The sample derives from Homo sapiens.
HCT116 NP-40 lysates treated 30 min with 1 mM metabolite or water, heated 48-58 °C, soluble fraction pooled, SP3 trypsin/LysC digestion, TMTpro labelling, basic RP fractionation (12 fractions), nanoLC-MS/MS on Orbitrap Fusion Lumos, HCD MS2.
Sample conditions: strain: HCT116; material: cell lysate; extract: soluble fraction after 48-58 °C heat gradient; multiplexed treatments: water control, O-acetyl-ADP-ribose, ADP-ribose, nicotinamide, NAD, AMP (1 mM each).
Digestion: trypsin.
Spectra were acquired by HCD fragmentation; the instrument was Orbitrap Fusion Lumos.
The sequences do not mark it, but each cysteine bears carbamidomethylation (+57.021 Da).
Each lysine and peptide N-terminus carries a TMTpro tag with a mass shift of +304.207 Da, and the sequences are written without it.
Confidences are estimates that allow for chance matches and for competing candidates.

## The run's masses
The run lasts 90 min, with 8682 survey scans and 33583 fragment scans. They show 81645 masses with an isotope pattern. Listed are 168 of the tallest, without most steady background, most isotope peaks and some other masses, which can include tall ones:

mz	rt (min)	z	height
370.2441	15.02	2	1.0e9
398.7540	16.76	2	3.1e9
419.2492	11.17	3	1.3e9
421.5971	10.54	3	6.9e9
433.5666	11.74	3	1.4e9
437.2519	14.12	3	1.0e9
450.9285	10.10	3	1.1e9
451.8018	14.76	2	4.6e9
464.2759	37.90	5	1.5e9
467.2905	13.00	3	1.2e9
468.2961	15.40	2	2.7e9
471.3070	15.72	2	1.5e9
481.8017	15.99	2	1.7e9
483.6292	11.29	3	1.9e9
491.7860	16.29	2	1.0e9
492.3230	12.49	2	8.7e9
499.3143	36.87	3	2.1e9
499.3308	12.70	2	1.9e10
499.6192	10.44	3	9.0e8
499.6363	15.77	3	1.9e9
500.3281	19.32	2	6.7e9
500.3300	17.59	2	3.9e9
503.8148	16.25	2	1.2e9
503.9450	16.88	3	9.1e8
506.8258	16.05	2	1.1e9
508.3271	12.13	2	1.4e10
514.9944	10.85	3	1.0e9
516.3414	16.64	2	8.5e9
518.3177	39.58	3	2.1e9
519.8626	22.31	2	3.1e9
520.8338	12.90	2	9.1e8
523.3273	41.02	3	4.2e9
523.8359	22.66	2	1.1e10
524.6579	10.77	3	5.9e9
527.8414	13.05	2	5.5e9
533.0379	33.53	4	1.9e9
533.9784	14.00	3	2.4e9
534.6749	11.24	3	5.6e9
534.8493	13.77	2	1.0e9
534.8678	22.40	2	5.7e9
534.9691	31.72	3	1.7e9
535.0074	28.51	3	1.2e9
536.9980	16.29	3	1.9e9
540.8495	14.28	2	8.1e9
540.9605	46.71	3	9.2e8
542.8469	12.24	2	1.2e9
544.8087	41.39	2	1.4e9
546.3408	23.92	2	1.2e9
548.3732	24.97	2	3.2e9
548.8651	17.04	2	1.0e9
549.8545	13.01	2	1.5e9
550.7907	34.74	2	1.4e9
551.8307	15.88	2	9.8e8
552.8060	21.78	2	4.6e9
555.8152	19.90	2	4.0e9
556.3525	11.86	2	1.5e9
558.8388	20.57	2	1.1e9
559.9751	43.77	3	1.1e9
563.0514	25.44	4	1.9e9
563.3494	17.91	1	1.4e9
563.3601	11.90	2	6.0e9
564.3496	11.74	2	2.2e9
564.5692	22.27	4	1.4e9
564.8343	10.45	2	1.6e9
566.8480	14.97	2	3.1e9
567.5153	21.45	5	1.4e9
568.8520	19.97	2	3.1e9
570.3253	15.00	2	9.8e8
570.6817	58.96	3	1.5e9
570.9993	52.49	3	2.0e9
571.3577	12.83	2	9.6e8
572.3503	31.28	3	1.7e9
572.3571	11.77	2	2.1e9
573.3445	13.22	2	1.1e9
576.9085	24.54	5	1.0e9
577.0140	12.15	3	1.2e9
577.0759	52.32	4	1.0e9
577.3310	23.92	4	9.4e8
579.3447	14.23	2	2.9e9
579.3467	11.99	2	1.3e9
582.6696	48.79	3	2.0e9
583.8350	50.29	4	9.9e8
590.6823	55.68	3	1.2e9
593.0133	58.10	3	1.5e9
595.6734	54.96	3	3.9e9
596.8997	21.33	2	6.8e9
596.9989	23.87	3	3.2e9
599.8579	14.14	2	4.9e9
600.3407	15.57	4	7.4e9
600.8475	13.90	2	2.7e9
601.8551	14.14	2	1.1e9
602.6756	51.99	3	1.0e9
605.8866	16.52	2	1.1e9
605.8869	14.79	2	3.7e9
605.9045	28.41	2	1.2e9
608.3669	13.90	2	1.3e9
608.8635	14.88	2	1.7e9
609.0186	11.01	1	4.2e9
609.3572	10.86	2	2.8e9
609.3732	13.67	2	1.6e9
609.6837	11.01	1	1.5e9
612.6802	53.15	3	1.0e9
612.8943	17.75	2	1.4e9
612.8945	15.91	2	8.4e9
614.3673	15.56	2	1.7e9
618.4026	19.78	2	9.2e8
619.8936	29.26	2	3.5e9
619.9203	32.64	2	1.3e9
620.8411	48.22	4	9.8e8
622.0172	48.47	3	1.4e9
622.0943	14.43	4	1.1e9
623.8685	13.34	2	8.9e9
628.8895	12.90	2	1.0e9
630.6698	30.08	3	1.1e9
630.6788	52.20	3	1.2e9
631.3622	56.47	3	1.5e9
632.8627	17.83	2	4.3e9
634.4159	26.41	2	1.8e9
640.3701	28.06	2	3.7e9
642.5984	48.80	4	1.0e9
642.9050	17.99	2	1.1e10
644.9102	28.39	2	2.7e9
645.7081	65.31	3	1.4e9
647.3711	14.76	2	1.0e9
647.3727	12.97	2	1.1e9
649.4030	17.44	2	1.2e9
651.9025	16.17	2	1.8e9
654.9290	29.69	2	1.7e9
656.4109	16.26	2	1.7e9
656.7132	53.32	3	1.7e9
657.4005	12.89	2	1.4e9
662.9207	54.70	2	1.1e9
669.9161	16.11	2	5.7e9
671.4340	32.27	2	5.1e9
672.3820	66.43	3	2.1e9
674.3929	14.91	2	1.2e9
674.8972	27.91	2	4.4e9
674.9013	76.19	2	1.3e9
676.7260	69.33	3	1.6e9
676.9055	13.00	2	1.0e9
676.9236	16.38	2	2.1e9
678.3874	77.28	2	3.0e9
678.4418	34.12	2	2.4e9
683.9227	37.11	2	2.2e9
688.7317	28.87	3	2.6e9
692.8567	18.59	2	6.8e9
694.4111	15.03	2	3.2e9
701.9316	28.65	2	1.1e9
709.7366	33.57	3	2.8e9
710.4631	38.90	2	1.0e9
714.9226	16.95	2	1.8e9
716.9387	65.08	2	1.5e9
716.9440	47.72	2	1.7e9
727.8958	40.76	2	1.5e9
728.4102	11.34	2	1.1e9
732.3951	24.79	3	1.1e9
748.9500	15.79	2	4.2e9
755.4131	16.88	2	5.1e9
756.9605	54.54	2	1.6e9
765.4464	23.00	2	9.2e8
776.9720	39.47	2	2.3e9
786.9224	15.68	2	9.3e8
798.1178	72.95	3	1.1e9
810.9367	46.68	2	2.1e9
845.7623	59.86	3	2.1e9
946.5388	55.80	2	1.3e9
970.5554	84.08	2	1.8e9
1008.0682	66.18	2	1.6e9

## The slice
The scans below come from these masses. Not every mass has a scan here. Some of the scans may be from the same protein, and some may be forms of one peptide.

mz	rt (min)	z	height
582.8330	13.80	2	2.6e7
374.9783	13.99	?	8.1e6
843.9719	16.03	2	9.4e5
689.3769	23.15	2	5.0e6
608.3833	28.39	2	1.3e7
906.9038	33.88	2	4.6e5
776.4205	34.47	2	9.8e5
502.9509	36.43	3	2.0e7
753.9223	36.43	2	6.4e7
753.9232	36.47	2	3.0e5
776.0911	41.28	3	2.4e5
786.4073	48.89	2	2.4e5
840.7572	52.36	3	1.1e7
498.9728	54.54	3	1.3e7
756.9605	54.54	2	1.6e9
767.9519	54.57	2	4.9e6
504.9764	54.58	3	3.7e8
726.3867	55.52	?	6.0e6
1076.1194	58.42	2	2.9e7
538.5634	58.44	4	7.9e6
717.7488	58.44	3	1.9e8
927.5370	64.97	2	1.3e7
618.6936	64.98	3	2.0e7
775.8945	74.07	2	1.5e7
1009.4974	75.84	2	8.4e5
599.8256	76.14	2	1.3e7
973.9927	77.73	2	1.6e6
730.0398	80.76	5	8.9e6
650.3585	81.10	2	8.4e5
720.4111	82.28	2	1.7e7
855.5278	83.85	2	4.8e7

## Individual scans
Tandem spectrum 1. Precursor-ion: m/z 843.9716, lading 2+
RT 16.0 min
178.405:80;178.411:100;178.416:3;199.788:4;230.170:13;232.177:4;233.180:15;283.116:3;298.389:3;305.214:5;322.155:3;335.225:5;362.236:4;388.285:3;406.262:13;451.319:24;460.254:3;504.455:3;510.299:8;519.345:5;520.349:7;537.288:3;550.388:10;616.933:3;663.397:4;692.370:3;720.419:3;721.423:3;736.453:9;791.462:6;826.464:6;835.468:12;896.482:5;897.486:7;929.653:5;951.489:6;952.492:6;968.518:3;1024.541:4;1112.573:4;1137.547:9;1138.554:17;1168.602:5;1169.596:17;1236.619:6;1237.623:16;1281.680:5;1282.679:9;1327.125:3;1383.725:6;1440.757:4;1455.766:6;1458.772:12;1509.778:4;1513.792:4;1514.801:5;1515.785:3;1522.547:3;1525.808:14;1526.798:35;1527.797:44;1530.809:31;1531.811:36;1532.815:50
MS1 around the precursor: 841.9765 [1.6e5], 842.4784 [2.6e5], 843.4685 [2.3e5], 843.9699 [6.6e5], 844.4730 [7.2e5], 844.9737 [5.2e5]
Peptide candidates:
1) TLGSGACGEVK	99%
From: Serine/threonine-protein kinase Chk2 (CHEK2, O96017)
Peak annotations: 451.319 = y1; 550.388 = y2; 736.453 = y4; 896.482 = y5; 1024.541 = y7; 1168.602 = y9; 1281.680 = y10; 406.262 = b1; 519.345 = b2; 663.397 = b4; 720.419 = b5; 791.462 = b6; 951.489 = b7; 1137.547 = b9; 1236.619 = b10; 305.214 = whole tag; 952.492 = b7 13C

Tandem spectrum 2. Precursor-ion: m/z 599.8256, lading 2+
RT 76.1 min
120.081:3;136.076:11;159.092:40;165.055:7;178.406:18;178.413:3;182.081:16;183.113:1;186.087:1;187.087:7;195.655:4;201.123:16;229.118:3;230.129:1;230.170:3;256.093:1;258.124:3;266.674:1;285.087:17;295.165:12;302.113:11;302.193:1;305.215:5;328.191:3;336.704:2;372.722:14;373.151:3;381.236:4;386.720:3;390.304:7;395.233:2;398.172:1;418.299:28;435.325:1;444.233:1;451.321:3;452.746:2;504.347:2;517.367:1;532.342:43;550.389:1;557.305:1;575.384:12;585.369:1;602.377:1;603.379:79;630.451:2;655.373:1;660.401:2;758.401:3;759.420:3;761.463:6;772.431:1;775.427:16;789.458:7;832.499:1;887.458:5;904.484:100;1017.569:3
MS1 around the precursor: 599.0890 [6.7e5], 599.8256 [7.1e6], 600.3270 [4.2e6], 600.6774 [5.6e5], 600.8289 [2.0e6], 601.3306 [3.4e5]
Peptide candidates:
1) INAWDLY	99%
From: Neurolysin, mitochondrial (NLN, Q9BYT8)
Peak annotations: 182.081 = y1; 295.165 = y2; 418.299 = b1; 532.342 = b2; 603.379 = b3; 789.458 = b4; 904.484 = b5; 1017.569 = b6; 585.369 = b3-H2O; 772.431 = b4-NH3; 887.458 = b5-NH3; 390.304 = a1; 504.347 = a2; 575.384 = a3; 761.463 = a4; 186.087 = int(NA); 201.123 = int(DL-CO); 229.118 = int(DL); 230.129 = int(AW-CO); 258.124 = int(AW); 302.113 = int(WD); 373.151 = int(AWD); 136.076 = Imm-Y; 159.092 = Imm-W; 305.215 = whole tag

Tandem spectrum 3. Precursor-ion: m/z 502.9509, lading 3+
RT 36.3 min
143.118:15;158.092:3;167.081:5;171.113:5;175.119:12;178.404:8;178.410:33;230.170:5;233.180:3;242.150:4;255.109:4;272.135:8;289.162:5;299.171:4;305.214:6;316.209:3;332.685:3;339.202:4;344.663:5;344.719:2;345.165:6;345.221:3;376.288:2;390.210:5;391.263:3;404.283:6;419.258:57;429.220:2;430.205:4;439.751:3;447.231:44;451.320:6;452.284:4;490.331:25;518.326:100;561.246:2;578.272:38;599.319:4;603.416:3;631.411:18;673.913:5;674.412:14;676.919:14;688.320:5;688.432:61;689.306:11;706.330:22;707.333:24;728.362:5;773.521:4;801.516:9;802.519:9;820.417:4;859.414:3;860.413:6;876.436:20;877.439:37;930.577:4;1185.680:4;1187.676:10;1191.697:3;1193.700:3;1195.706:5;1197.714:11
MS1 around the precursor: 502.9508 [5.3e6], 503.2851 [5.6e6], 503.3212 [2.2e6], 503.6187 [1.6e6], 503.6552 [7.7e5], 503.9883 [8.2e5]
Peptide candidates:
1) NVIGLQMGTNR	99%
From: Transgelin-2 (TAGLN2, P37802)
Peak annotations: 175.119 = y1; 289.162 = y2; 390.210 = y3; 447.231 = y4; 578.272 = y5; 706.330 = y6; 876.436 = y8; 419.258 = b1; 518.326 = b2; 631.411 = b3; 688.432 = b4; 801.516 = b5; 158.092 = y1-NH3; 272.135 = y2-NH3; 429.220 = y4-H2O; 430.205 = y4-NH3; 561.246 = y5-NH3; 688.320 = y6-H2O; 689.306 = y6-NH3; 344.663 = y6-H2O²⁺; 859.414 = y8-NH3; 391.263 = a1; 490.331 = a2; 603.416 = a3; 773.521 = a5; 143.118 = int(IG-CO); 171.113 = int(IG); 242.150 = int(LQ); 299.171 = int(GLQ); 305.214 = whole tag; 802.519 = b5 13C

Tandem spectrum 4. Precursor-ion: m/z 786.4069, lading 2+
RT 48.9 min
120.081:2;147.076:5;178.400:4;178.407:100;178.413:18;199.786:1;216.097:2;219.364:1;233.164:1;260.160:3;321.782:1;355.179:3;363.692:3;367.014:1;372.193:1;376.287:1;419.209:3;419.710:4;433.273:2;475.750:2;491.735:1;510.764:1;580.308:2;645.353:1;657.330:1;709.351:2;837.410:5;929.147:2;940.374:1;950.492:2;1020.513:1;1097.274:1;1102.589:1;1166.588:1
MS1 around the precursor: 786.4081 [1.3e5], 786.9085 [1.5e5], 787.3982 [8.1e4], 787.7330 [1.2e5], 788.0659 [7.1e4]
Peptide candidates:
1) QM[Oxidation]EQISQFLQ	90%
From: Transgelin-2 (TAGLN2, P37802)
Peak annotations: 147.076 = y1; 260.160 = y2; 433.273 = b1; 580.308 = b2; 709.351 = b3; 837.410 = b4; 950.492 = b5; 645.353 = b3-CH4SO; 120.081 = Imm-F

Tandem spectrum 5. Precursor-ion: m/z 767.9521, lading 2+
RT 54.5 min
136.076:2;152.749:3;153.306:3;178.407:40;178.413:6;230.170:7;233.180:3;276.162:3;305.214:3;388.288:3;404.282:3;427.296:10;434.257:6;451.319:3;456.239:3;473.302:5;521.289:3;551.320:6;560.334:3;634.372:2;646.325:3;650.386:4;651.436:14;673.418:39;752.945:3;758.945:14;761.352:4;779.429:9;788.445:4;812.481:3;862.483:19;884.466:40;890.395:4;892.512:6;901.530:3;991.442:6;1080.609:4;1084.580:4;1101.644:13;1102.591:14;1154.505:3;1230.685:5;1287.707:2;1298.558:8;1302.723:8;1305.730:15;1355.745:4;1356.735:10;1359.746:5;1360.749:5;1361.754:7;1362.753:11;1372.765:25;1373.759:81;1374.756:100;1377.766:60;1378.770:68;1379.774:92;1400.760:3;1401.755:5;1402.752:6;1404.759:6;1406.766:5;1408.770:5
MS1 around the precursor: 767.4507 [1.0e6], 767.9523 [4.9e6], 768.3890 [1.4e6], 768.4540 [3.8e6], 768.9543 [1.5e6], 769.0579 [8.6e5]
Peptide candidates:
1) ESILDLSK with a sodium ion in place of a proton (+21.982 Da) (unlocalised)	40%
2) none of these	60%
From: U6 snRNA-associated Sm-like protein LSm7 (LSM7, Q9UK45), if the peptide is right
Peak annotations: 451.319 = y1; 651.436 = y3; 788.445 = y4; 901.530 = y5; 1101.644 = y7; 551.320 = y7²⁺; 434.257 = b1; 521.289 = b2; 634.372 = b3; 884.466 = b5; 1084.580 = b7; 758.945 = precursor-H2O²⁺; 305.214 = whole tag

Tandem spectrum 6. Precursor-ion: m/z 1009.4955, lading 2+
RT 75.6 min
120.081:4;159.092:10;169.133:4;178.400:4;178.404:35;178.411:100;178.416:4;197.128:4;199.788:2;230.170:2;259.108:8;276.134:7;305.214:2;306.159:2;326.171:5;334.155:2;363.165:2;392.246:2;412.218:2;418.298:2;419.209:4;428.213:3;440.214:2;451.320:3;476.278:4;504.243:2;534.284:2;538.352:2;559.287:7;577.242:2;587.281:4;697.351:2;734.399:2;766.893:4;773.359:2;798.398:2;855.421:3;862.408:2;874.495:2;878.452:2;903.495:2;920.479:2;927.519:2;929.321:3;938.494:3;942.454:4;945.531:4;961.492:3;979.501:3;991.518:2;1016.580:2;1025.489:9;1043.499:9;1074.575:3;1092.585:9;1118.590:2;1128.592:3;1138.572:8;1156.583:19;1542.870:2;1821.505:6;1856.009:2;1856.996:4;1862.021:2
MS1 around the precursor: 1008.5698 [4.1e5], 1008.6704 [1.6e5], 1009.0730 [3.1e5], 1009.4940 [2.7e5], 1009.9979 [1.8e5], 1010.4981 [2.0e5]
Peptide candidates:
1) SGM[Oxidation]TTGSTLPVEGGFWA	99%
From: L-xylulose reductase (DCXR, Q7Z4W1)
Peak annotations: 276.134 = y2; 862.408 = y8; 392.246 = b1; 697.351 = b4; 798.398 = b5; 855.421 = b6; 942.454 = b7; 1043.499 = b8; 1156.583 = b9; 734.399 = b5-CH4SO; 878.452 = b7-CH4SO; 979.501 = b8-CH4SO; 1025.489 = b8-H2O; 1092.585 = b9-CH4SO; 1138.572 = b9-H2O; 1128.592 = a9; 326.171 = int(PVE); 440.214 = int(PVEGG); 587.281 = int(PVEGGF); 120.081 = Imm-F; 159.092 = Imm-W; 305.214 = whole tag

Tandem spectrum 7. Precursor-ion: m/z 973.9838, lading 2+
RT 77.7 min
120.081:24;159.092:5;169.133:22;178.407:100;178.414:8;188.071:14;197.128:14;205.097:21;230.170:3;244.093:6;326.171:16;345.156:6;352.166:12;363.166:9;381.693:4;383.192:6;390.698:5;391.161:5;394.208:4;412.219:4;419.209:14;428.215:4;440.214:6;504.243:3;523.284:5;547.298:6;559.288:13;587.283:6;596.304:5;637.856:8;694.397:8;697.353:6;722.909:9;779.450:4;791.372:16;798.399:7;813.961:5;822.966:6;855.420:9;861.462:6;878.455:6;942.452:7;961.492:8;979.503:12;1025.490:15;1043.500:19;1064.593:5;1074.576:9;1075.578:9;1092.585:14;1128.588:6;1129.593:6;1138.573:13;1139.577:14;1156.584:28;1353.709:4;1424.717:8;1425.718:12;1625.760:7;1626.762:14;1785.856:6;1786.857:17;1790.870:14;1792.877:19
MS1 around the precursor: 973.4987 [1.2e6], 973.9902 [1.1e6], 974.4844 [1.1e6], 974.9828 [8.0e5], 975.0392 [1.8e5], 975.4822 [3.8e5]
Against scan 6, this peptide measures about 71.02 Da lighter. Shared peaks include that scan's b4, b5, b6, b7, b8 and b9. Moved by the same mass: that scan's y8 to 791.372 (y7 here).
Peptide candidates:
1) SGM[Oxidation]TTGSTLPVEGGFW	90%
From: L-xylulose reductase (DCXR, Q7Z4W1)
Peak annotations: 205.097 = y1; 352.166 = y2; 791.372 = y7; 596.304 = b3; 697.353 = b4; 798.399 = b5; 855.420 = b6; 942.452 = b7; 1043.500 = b8; 1156.584 = b9; 878.455 = b7-CH4SO; 979.503 = b8-CH4SO; 1025.490 = b8-H2O; 1092.585 = b9-CH4SO; 1138.573 = b9-H2O; 1128.588 = a9; 244.093 = int(EGG); 326.171 = int(PVE); 383.192 = int(PVEG); 391.161 = int(EGGF); 440.214 = int(PVEGG); 587.283 = int(PVEGGF); 120.081 = Imm-F; 159.092 = Imm-W; 1129.593 = a9 13C; 1139.577 = b9-H2O 13C

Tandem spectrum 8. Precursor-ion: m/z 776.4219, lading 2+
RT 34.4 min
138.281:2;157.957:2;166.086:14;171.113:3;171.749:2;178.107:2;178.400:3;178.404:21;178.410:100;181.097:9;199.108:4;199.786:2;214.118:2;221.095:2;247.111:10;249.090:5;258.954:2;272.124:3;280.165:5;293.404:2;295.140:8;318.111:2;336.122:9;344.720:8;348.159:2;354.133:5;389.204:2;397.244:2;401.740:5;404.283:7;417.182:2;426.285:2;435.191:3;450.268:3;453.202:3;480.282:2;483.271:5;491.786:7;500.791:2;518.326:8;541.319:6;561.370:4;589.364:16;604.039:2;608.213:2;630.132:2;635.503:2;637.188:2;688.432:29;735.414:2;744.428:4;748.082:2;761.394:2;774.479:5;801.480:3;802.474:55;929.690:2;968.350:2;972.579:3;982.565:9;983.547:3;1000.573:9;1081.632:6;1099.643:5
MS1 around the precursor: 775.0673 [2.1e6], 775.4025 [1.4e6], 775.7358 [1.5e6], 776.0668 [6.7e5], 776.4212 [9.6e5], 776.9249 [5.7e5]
Peptide candidates:
1) VNAVNPTVVM[Oxidation]TS	99%
From: L-xylulose reductase (DCXR, Q7Z4W1)
Peak annotations: 354.133 = y3; 453.202 = y4; 404.283 = b1; 518.326 = b2; 589.364 = b3; 688.432 = b4; 802.474 = b5; 1000.573 = b7; 1099.643 = b8; 336.122 = y3-H2O; 389.204 = y4-CH4SO; 435.191 = y4-H2O; 982.565 = b7-H2O; 983.547 = b7-NH3; 1081.632 = b8-H2O; 561.370 = a3; 774.479 = a5; 972.579 = a7; 744.428 = precursor-CH4SO²⁺; 348.159 = int(VM[Oxidation]T); 397.244 = int(PTVV)

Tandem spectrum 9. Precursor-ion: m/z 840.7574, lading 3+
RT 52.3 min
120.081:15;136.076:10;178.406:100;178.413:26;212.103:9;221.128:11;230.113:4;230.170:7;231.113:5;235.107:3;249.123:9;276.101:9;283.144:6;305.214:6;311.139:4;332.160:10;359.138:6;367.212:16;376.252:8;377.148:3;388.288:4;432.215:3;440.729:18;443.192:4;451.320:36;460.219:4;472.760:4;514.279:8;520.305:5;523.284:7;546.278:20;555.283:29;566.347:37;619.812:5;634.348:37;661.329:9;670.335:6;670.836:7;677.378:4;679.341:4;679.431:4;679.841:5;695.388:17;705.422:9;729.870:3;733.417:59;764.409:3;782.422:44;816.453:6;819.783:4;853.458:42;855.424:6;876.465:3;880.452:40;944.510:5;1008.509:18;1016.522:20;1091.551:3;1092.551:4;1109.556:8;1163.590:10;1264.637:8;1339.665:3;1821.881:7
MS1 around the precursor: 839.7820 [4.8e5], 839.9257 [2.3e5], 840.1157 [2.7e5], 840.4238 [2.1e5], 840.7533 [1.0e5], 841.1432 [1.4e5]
Peptide candidates:
1) AGSNVM[Oxidation]QTFTFYASEDK	99%
From: Betaine--homocysteine S-methyltransferase 1 (BHMT, Q93088)
Peak annotations: 451.320 = y1; 566.347 = y2; 695.388 = y3; 782.422 = y4; 853.458 = y5; 1016.522 = y6; 1163.590 = y7; 1264.637 = y8; 376.252 = b1; 520.305 = b3; 634.348 = b4; 733.417 = b5; 880.452 = b6; 1008.509 = b7; 1109.556 = b8; 677.378 = y3-H2O; 764.409 = y4-H2O; 816.453 = b6-CH4SO; 944.510 = b7-CH4SO; 1091.551 = b8-H2O; 1339.665 = b10-H2O; 705.422 = a5; 212.103 = int(QT-H2O); 221.128 = int(TF-CO); 230.113 = int(QT); 231.113 = int(TF-H2O); 235.107 = int(YA); 249.123 = int(TF); 276.101 = int(M[Oxidation]Q); 283.144 = int(FY-CO); 311.139 = int(FY); 359.138 = int(M[Oxidation]QT-H2O); 377.148 = int(M[Oxidation]QT); 120.081 = Imm-F; 136.076 = Imm-Y; 305.214 = whole tag; 1092.551 = b8-H2O 13C

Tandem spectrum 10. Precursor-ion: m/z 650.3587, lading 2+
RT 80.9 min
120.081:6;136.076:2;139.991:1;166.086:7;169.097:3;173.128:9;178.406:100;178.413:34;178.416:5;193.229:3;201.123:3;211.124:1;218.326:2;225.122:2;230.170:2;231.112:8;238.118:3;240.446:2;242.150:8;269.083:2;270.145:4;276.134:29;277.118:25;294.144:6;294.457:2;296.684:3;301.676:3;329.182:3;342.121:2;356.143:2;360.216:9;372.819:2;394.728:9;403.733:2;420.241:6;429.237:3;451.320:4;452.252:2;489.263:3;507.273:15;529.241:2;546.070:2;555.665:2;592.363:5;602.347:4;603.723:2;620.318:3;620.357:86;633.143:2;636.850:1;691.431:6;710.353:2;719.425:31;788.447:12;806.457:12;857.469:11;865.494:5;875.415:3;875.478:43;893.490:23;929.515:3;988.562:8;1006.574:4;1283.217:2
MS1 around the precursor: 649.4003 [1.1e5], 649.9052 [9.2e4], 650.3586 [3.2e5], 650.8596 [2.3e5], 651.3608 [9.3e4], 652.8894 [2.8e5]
Peptide candidates:
1) DSLVSSLQF	99%
From: Cleavage and polyadenylation specificity factor subunit 2 (CPSF2, Q9P2I0)
Peak annotations: 166.086 = y1; 294.144 = y2; 420.241 = b1; 507.273 = b2; 620.357 = b3; 719.425 = b4; 806.457 = b5; 893.490 = b6; 1006.574 = b7; 276.134 = y2-H2O; 277.118 = y2-NH3; 489.263 = b2-H2O; 602.347 = b3-H2O; 788.447 = b5-H2O; 875.478 = b6-H2O; 988.562 = b7-H2O; 592.363 = a3; 691.431 = a4; 865.494 = a6; 173.128 = int(SL-CO); 201.123 = int(SL); 242.150 = int(LQ); 329.182 = int(SLQ); 120.081 = Imm-F

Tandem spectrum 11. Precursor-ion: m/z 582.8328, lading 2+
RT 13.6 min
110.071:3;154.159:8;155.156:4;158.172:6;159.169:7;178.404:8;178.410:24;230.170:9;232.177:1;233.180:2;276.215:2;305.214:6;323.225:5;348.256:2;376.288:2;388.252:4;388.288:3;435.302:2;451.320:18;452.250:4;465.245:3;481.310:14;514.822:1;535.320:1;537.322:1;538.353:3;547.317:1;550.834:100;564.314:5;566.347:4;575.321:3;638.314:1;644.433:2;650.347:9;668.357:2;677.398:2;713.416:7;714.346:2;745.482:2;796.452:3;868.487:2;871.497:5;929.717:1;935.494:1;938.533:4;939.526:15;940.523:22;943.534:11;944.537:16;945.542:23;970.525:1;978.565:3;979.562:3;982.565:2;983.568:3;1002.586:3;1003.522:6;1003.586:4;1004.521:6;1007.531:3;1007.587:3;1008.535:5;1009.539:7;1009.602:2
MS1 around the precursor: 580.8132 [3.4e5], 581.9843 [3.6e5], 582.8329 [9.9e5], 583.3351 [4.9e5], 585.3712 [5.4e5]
Peptide candidates: unknown

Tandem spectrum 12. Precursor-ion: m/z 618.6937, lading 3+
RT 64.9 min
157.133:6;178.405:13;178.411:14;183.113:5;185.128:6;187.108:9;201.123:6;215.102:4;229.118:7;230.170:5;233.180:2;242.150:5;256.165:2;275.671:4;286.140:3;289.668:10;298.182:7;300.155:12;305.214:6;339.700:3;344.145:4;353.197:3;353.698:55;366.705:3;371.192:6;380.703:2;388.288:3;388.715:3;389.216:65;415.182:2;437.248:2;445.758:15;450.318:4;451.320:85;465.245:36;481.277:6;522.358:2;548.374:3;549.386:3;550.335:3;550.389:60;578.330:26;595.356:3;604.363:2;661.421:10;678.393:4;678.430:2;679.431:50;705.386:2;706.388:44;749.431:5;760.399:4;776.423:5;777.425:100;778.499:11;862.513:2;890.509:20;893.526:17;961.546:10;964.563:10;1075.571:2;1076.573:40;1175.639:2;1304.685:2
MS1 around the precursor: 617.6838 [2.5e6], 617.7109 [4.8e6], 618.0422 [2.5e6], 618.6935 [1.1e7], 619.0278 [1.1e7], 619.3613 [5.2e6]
Peptide candidates:
1) CLQALADVEVK	99%
From: Neurolysin, mitochondrial (NLN, Q9BYT8)
Peak annotations: 451.320 = y1; 550.389 = y2; 679.431 = y3; 778.499 = y4; 893.526 = y5; 964.563 = y6; 465.245 = b1; 578.330 = b2; 706.388 = b3; 777.425 = b4; 890.509 = b5; 961.546 = b6; 1076.573 = b7; 1175.639 = b8; 1304.685 = b9; 661.421 = y3-H2O; 760.399 = b4-NH3; 437.248 = a1; 550.335 = a2; 678.393 = a3; 749.431 = a4; 862.513 = a5; 157.133 = int(AL-CO); 185.128 = int(AL); 187.108 = int(DV-CO); 201.123 = int(VE-CO); 215.102 = int(DV); 229.118 = int(VE); 242.150 = int(LQ); 256.165 = int(ALA); 286.140 = int(ADV); 300.155 = int(LAD); 344.145 = int(DVE); 371.192 = int(ALAD); 415.182 = int(ADVE); 305.214 = whole tag

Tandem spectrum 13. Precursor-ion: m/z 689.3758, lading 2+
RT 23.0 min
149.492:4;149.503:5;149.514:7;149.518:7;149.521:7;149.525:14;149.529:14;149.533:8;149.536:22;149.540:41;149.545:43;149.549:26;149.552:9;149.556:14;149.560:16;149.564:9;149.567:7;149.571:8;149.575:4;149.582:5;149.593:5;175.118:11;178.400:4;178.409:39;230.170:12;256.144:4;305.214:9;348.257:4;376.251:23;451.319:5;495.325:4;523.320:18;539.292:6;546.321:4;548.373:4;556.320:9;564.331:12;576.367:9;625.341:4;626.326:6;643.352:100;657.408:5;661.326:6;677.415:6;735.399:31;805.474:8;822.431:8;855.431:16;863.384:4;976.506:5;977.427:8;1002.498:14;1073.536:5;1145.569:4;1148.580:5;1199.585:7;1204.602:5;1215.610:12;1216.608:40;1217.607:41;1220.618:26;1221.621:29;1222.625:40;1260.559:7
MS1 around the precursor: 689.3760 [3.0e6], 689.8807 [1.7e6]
Peptide candidates:
1) AFPDSPGLNR	99%
From: Sepiapterin reductase (SPR, P35270)
Peak annotations: 175.118 = y1; 556.320 = y5; 643.352 = y6; 855.431 = y8; 1002.498 = y9; 376.251 = b1; 523.320 = b2; 735.399 = b4; 822.431 = b5; 976.506 = b7; 539.292 = y5-NH3; 625.341 = y6-H2O; 626.326 = y6-NH3; 348.257 = a1; 495.325 = a2; 305.214 = whole tag

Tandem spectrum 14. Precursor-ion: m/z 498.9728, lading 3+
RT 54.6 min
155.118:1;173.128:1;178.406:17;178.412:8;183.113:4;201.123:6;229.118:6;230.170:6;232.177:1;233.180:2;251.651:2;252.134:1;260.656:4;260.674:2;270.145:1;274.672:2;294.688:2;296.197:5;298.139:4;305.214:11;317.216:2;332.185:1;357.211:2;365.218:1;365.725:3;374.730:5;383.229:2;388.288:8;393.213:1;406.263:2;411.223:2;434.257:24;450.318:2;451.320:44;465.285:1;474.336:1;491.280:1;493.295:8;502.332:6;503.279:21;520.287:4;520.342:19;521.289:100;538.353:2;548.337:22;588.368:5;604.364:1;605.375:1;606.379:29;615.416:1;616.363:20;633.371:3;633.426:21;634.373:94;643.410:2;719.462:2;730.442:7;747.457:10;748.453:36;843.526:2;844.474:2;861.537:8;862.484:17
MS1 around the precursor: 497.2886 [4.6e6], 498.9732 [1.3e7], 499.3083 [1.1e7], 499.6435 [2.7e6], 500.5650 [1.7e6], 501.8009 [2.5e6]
Peptide candidates:
1) ESILDLS[Dehydrated]K	90%
From: U6 snRNA-associated Sm-like protein LSm7 (LSM7, Q9UK45)
Peak annotations: 451.320 = y1; 520.342 = y2; 260.674 = y2²⁺; 633.426 = y3; 317.216 = y3²⁺; 748.453 = y4; 374.730 = y4²⁺; 861.537 = y5; 434.257 = b1; 521.289 = b2; 634.373 = b3; 747.457 = b4; 862.484 = b5; 502.332 = y2-H2O; 615.416 = y3-H2O; 730.442 = y4-H2O; 365.725 = y4-H2O²⁺; 843.526 = y5-H2O; 503.279 = b2-H2O; 616.363 = b3-H2O; 844.474 = b5-H2O; 406.263 = a1; 606.379 = a3; 719.462 = a4; 493.295 = precursor-NH3³⁺; 155.118 = int(LS[Dehydrated]-CO); 173.128 = int(SI-CO); 183.113 = int(LS[Dehydrated]); 201.123 = int(SI); 229.118 = int(LD); 298.139 = int(DLS[Dehydrated]); 411.223 = int(LDLS[Dehydrated]); 305.214 = whole tag

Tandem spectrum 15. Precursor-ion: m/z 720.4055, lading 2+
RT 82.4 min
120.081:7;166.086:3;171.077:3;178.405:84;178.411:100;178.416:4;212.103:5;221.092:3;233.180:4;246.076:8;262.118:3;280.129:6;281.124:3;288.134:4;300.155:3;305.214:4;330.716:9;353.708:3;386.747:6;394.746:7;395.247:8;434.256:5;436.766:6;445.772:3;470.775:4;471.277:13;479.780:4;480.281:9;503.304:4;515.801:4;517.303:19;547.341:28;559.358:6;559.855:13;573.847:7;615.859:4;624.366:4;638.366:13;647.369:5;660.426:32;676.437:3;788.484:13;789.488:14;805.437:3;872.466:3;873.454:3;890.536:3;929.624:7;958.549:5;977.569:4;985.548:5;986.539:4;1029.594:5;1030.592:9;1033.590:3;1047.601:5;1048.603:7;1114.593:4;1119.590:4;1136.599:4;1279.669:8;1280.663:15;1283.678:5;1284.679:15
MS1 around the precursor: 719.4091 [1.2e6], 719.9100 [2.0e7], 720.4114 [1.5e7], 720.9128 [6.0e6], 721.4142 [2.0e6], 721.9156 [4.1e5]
Peptide candidates:
1) ELIQTSALNF	99%
From: Endophilin-B1 (SH3GLB1, Q9Y371)
Peak annotations: 166.086 = y1; 280.129 = y2; 434.256 = b1; 547.341 = b2; 660.426 = b3; 788.484 = b4; 1047.601 = b7; 262.118 = y2-H2O; 958.549 = b6-H2O; 1029.594 = b7-H2O; 120.081 = Imm-F; 305.214 = whole tag

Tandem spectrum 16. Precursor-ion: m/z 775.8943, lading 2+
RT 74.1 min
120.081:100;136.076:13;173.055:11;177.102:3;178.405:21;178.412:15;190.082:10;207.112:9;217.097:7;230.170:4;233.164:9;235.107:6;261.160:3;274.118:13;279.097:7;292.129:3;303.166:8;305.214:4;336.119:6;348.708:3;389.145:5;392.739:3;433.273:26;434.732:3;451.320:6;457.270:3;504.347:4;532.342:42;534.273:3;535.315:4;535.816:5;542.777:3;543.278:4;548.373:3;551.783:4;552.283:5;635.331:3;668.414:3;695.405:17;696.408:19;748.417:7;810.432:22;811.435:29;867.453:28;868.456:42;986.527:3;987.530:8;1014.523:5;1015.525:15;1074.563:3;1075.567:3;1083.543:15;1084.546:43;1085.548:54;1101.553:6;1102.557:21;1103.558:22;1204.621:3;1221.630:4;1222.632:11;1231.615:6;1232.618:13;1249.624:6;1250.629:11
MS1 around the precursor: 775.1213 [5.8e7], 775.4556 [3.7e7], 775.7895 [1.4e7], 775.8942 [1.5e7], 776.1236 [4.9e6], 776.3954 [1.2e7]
Peptide candidates:
1) QVYDGFSFIGN	99%
From: Translin-associated protein X (TSNAX, Q99598)
Peak annotations: 190.082 = y2; 303.166 = y3; 433.273 = b1; 532.342 = b2; 695.405 = b3; 810.432 = b4; 867.453 = b5; 1014.523 = b6; 1101.553 = b7; 173.055 = y2-NH3; 1083.543 = b7-H2O; 504.347 = a2; 986.527 = a6; 207.112 = int(FS-CO); 217.097 = int(FS-H2O); 233.164 = int(FI-CO); 235.107 = int(FS); 261.160 = int(FI); 274.118 = int(GFS-H2O); 279.097 = int(YD); 292.129 = int(GFS); 336.119 = int(YDG); 120.081 = Imm-F; 136.076 = Imm-Y; 305.214 = whole tag

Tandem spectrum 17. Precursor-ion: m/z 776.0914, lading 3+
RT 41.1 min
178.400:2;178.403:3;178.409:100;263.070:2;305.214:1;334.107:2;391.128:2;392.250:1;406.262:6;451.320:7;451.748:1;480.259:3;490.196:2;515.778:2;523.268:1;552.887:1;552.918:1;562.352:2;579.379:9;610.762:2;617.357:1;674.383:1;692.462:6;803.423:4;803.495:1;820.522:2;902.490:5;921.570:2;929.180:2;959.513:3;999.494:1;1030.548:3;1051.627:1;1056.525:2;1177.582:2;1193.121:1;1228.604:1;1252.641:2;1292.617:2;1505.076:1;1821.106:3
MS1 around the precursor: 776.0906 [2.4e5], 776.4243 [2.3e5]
Peptide candidates:
1) TPNGEVGAM[Oxidation]DLTQLQK	99%
From: Golgin subfamily A member 1 (GOLGA1, Q92805)
Peak annotations: 451.320 = y1; 579.379 = y2; 692.462 = y3; 820.522 = y4; 921.570 = y5; 406.262 = b1; 617.357 = b3; 674.383 = b4; 803.423 = b5; 902.490 = b6; 959.513 = b7; 1030.548 = b8; 1177.582 = b9; 1292.617 = b10; 562.352 = y2-NH3; 803.495 = y4-NH3; 334.107 = int(AM[Oxidation]D); 391.128 = int(GAM[Oxidation]D); 305.214 = whole tag

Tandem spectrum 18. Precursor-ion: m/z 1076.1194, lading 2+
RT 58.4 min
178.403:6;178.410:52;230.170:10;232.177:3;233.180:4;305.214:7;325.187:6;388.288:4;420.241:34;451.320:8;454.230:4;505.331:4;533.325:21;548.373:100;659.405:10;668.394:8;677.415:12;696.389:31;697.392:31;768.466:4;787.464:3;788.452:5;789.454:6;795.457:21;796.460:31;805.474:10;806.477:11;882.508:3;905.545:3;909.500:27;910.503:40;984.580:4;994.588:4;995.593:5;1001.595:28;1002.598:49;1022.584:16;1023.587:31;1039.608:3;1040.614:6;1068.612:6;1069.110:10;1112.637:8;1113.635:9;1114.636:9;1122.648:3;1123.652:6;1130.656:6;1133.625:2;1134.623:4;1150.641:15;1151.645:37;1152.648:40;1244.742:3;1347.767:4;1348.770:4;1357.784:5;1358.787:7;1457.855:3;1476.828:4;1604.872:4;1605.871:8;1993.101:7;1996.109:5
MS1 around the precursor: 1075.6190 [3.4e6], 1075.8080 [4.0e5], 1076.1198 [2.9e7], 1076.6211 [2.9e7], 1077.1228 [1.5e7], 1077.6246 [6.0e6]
Peptide candidates:
1) DLYVNIQPVQEPK	99%
From: RNA 3'-terminal phosphate cyclase (RTCA, O00442)
Peak annotations: 451.320 = y1; 548.373 = y2; 677.415 = y3; 805.474 = y4; 1001.595 = y6; 420.241 = b1; 533.325 = b2; 696.389 = b3; 795.457 = b4; 909.500 = b5; 1022.584 = b6; 1150.641 = b7; 659.405 = y3-H2O; 787.464 = y4-H2O; 788.452 = y4-NH3; 1112.637 = y7-NH3; 1133.625 = b7-NH3; 505.331 = a2; 668.394 = a3; 994.588 = a6; 1122.648 = a7; 325.187 = int(QPV); 454.230 = int(PVQE); 305.214 = whole tag; 1113.635 = y7-NH3 13C; 1114.636 = y7-NH3 13C2

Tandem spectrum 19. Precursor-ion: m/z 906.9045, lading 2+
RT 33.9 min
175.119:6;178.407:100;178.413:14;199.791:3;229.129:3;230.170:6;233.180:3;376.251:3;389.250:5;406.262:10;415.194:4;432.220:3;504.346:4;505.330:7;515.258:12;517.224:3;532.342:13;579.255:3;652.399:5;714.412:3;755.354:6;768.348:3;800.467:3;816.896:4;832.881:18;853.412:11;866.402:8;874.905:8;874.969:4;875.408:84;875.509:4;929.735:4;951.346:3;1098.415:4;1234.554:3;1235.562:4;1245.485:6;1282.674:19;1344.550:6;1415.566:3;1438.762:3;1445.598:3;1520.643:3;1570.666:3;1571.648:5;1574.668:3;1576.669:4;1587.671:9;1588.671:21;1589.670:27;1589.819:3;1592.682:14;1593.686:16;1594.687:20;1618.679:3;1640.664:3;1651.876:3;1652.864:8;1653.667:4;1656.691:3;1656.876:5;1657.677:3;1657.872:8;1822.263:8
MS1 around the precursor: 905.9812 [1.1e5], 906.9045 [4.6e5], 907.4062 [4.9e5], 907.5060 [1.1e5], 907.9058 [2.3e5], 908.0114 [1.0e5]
Peptide candidates:
1) TVFFCCDM[Oxidation]QER	75%
2) none of these	25%
From: Isochorismatase domain-containing protein 1 (ISOC1, Q96CN7), if the peptide is right
Peak annotations: 175.119 = y1; 432.220 = y3; 579.255 = y4; 406.262 = b1; 505.330 = b2; 652.399 = b3; 1234.554 = b7; 415.194 = y3-NH3; 515.258 = y4-CH4SO; 874.905 = precursor-CH4SO²⁺

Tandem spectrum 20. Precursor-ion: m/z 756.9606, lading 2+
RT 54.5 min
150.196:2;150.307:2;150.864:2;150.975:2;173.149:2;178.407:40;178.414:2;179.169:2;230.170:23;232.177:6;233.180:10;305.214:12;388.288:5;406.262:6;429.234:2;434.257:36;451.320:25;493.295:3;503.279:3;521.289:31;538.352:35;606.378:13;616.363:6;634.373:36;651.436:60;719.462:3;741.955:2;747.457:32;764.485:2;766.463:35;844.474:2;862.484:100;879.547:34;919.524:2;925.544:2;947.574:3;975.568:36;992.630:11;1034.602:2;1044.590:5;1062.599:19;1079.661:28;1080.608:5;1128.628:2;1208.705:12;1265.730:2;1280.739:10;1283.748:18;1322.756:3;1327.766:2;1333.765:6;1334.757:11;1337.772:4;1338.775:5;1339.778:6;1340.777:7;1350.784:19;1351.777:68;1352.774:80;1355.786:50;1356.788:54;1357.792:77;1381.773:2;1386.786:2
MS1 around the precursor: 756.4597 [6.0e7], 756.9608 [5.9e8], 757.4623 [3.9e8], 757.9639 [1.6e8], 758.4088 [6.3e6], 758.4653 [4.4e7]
Compared with scan 14, this peptide measures about 18.01 Da heavier. Recurring here: that scan's b1, b2, b3, b4, b5 and y1. Moved by the same mass: that scan's y2 to 538.352, y3 to 651.436, y4 to 766.463, y5 to 879.547.
Peptide candidates:
1) ESILDLSK	99%
From: U6 snRNA-associated Sm-like protein LSm7 (LSM7, Q9UK45)
Peak annotations: 451.320 = y1; 538.352 = y2; 651.436 = y3; 766.463 = y4; 879.547 = y5; 992.630 = y6; 1079.661 = y7; 434.257 = b1; 521.289 = b2; 634.373 = b3; 747.457 = b4; 862.484 = b5; 975.568 = b6; 1062.599 = b7; 503.279 = b2-H2O; 616.363 = b3-H2O; 844.474 = b5-H2O; 1044.590 = b7-H2O; 406.262 = a1; 493.295 = a2; 606.378 = a3; 719.462 = a4; 947.574 = a6; 1034.602 = a7; 429.234 = int(SILD); 305.214 = whole tag

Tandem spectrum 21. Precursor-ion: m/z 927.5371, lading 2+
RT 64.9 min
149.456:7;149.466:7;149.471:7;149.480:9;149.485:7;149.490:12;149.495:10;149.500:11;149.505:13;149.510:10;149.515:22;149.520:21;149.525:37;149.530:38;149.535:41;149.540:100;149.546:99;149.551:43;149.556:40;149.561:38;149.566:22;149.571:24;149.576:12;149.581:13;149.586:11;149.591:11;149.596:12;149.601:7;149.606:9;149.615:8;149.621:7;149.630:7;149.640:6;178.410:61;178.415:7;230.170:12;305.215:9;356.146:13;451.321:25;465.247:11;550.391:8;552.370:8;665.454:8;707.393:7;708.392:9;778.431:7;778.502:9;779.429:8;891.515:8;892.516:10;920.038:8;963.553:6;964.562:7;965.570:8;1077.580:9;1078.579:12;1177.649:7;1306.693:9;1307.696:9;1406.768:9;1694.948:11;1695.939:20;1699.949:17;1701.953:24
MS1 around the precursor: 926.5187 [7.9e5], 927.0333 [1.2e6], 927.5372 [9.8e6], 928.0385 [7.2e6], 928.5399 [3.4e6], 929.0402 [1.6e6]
Peptide candidates:
1) CLQALADVEVK	50%
2) none of these	50%
From: Neurolysin, mitochondrial (NLN, Q9BYT8), if the peptide is right
Peak annotations: 451.321 = y1; 550.391 = y2; 778.502 = y4; 964.562 = y6; 465.247 = b1; 305.215 = whole tag; 965.570 = y6 13C

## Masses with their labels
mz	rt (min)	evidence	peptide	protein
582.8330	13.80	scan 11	unassigned	-
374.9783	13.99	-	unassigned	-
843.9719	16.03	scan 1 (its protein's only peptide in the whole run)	TLGSGACGEVK	CHEK2 (rests on one peptide)
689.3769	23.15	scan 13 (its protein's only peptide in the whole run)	AFPDSPGLNR	SPR (rests on one peptide)
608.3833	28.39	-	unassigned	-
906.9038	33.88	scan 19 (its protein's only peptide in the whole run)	TVFFCCDM[Oxidation]QER (uncertain)	ISOC1, if the peptide is right (rests on one peptide)
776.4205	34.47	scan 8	VNAVNPTVVM[Oxidation]TS	DCXR
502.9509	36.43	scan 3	NVIGLQMGTNR	TAGLN2
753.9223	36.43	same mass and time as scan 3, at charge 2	NVIGLQMGTNR	TAGLN2
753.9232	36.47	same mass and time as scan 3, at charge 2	NVIGLQMGTNR	TAGLN2
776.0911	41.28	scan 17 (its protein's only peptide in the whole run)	TPNGEVGAM[Oxidation]DLTQLQK	GOLGA1 (rests on one peptide)
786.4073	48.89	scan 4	QM[Oxidation]EQISQFLQ	TAGLN2
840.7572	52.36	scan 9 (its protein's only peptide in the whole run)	AGSNVM[Oxidation]QTFTFYASEDK	BHMT (rests on one peptide)
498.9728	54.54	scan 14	ESILDLS[Dehydrated]K	LSM7
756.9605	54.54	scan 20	ESILDLSK	LSM7
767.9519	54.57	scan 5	ESILDLSK with a sodium ion in place of a proton (+21.982 Da) (unlocalised) (only a guess)	LSM7, if the peptide is right
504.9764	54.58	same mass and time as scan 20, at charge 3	ESILDLSK	LSM7
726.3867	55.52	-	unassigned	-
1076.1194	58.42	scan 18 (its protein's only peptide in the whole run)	DLYVNIQPVQEPK	RTCA (rests on one peptide)
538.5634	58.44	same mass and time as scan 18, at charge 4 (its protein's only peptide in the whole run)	DLYVNIQPVQEPK	RTCA (rests on one peptide)
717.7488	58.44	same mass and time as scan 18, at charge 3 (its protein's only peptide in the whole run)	DLYVNIQPVQEPK	RTCA (rests on one peptide)
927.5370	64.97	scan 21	CLQALADVEVK (only a guess)	NLN, if the peptide is right
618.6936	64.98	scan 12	CLQALADVEVK	NLN
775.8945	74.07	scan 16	QVYDGFSFIGN	TSNAX
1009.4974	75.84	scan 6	SGM[Oxidation]TTGSTLPVEGGFWA	DCXR
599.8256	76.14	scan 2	INAWDLY	NLN
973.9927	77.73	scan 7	SGM[Oxidation]TTGSTLPVEGGFW	DCXR
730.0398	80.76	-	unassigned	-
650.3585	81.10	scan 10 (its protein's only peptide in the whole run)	DSLVSSLQF	CPSF2 (rests on one peptide)
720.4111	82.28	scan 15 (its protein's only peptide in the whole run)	ELIQTSALNF	SH3GLB1 (rests on one peptide)
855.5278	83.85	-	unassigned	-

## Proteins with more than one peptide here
- Scans 2 and 12: 2 peptides of Neurolysin, mitochondrial (NLN, Q9BYT8). These scans cover residues 88-98 and 356-362 of its 704 residues. Scan 21 may belong here too.
- Scans 3 and 4: 2 peptides of Transgelin-2 (TAGLN2, P37802). These scans cover residues 89-98 and 172-182 of its 199 residues.
- Scans 6, 7 and 8: 3 peptides of L-xylulose reductase (DCXR, Q7Z4W1). These scans cover residues 174-185 and 227-243 of its 244 residues.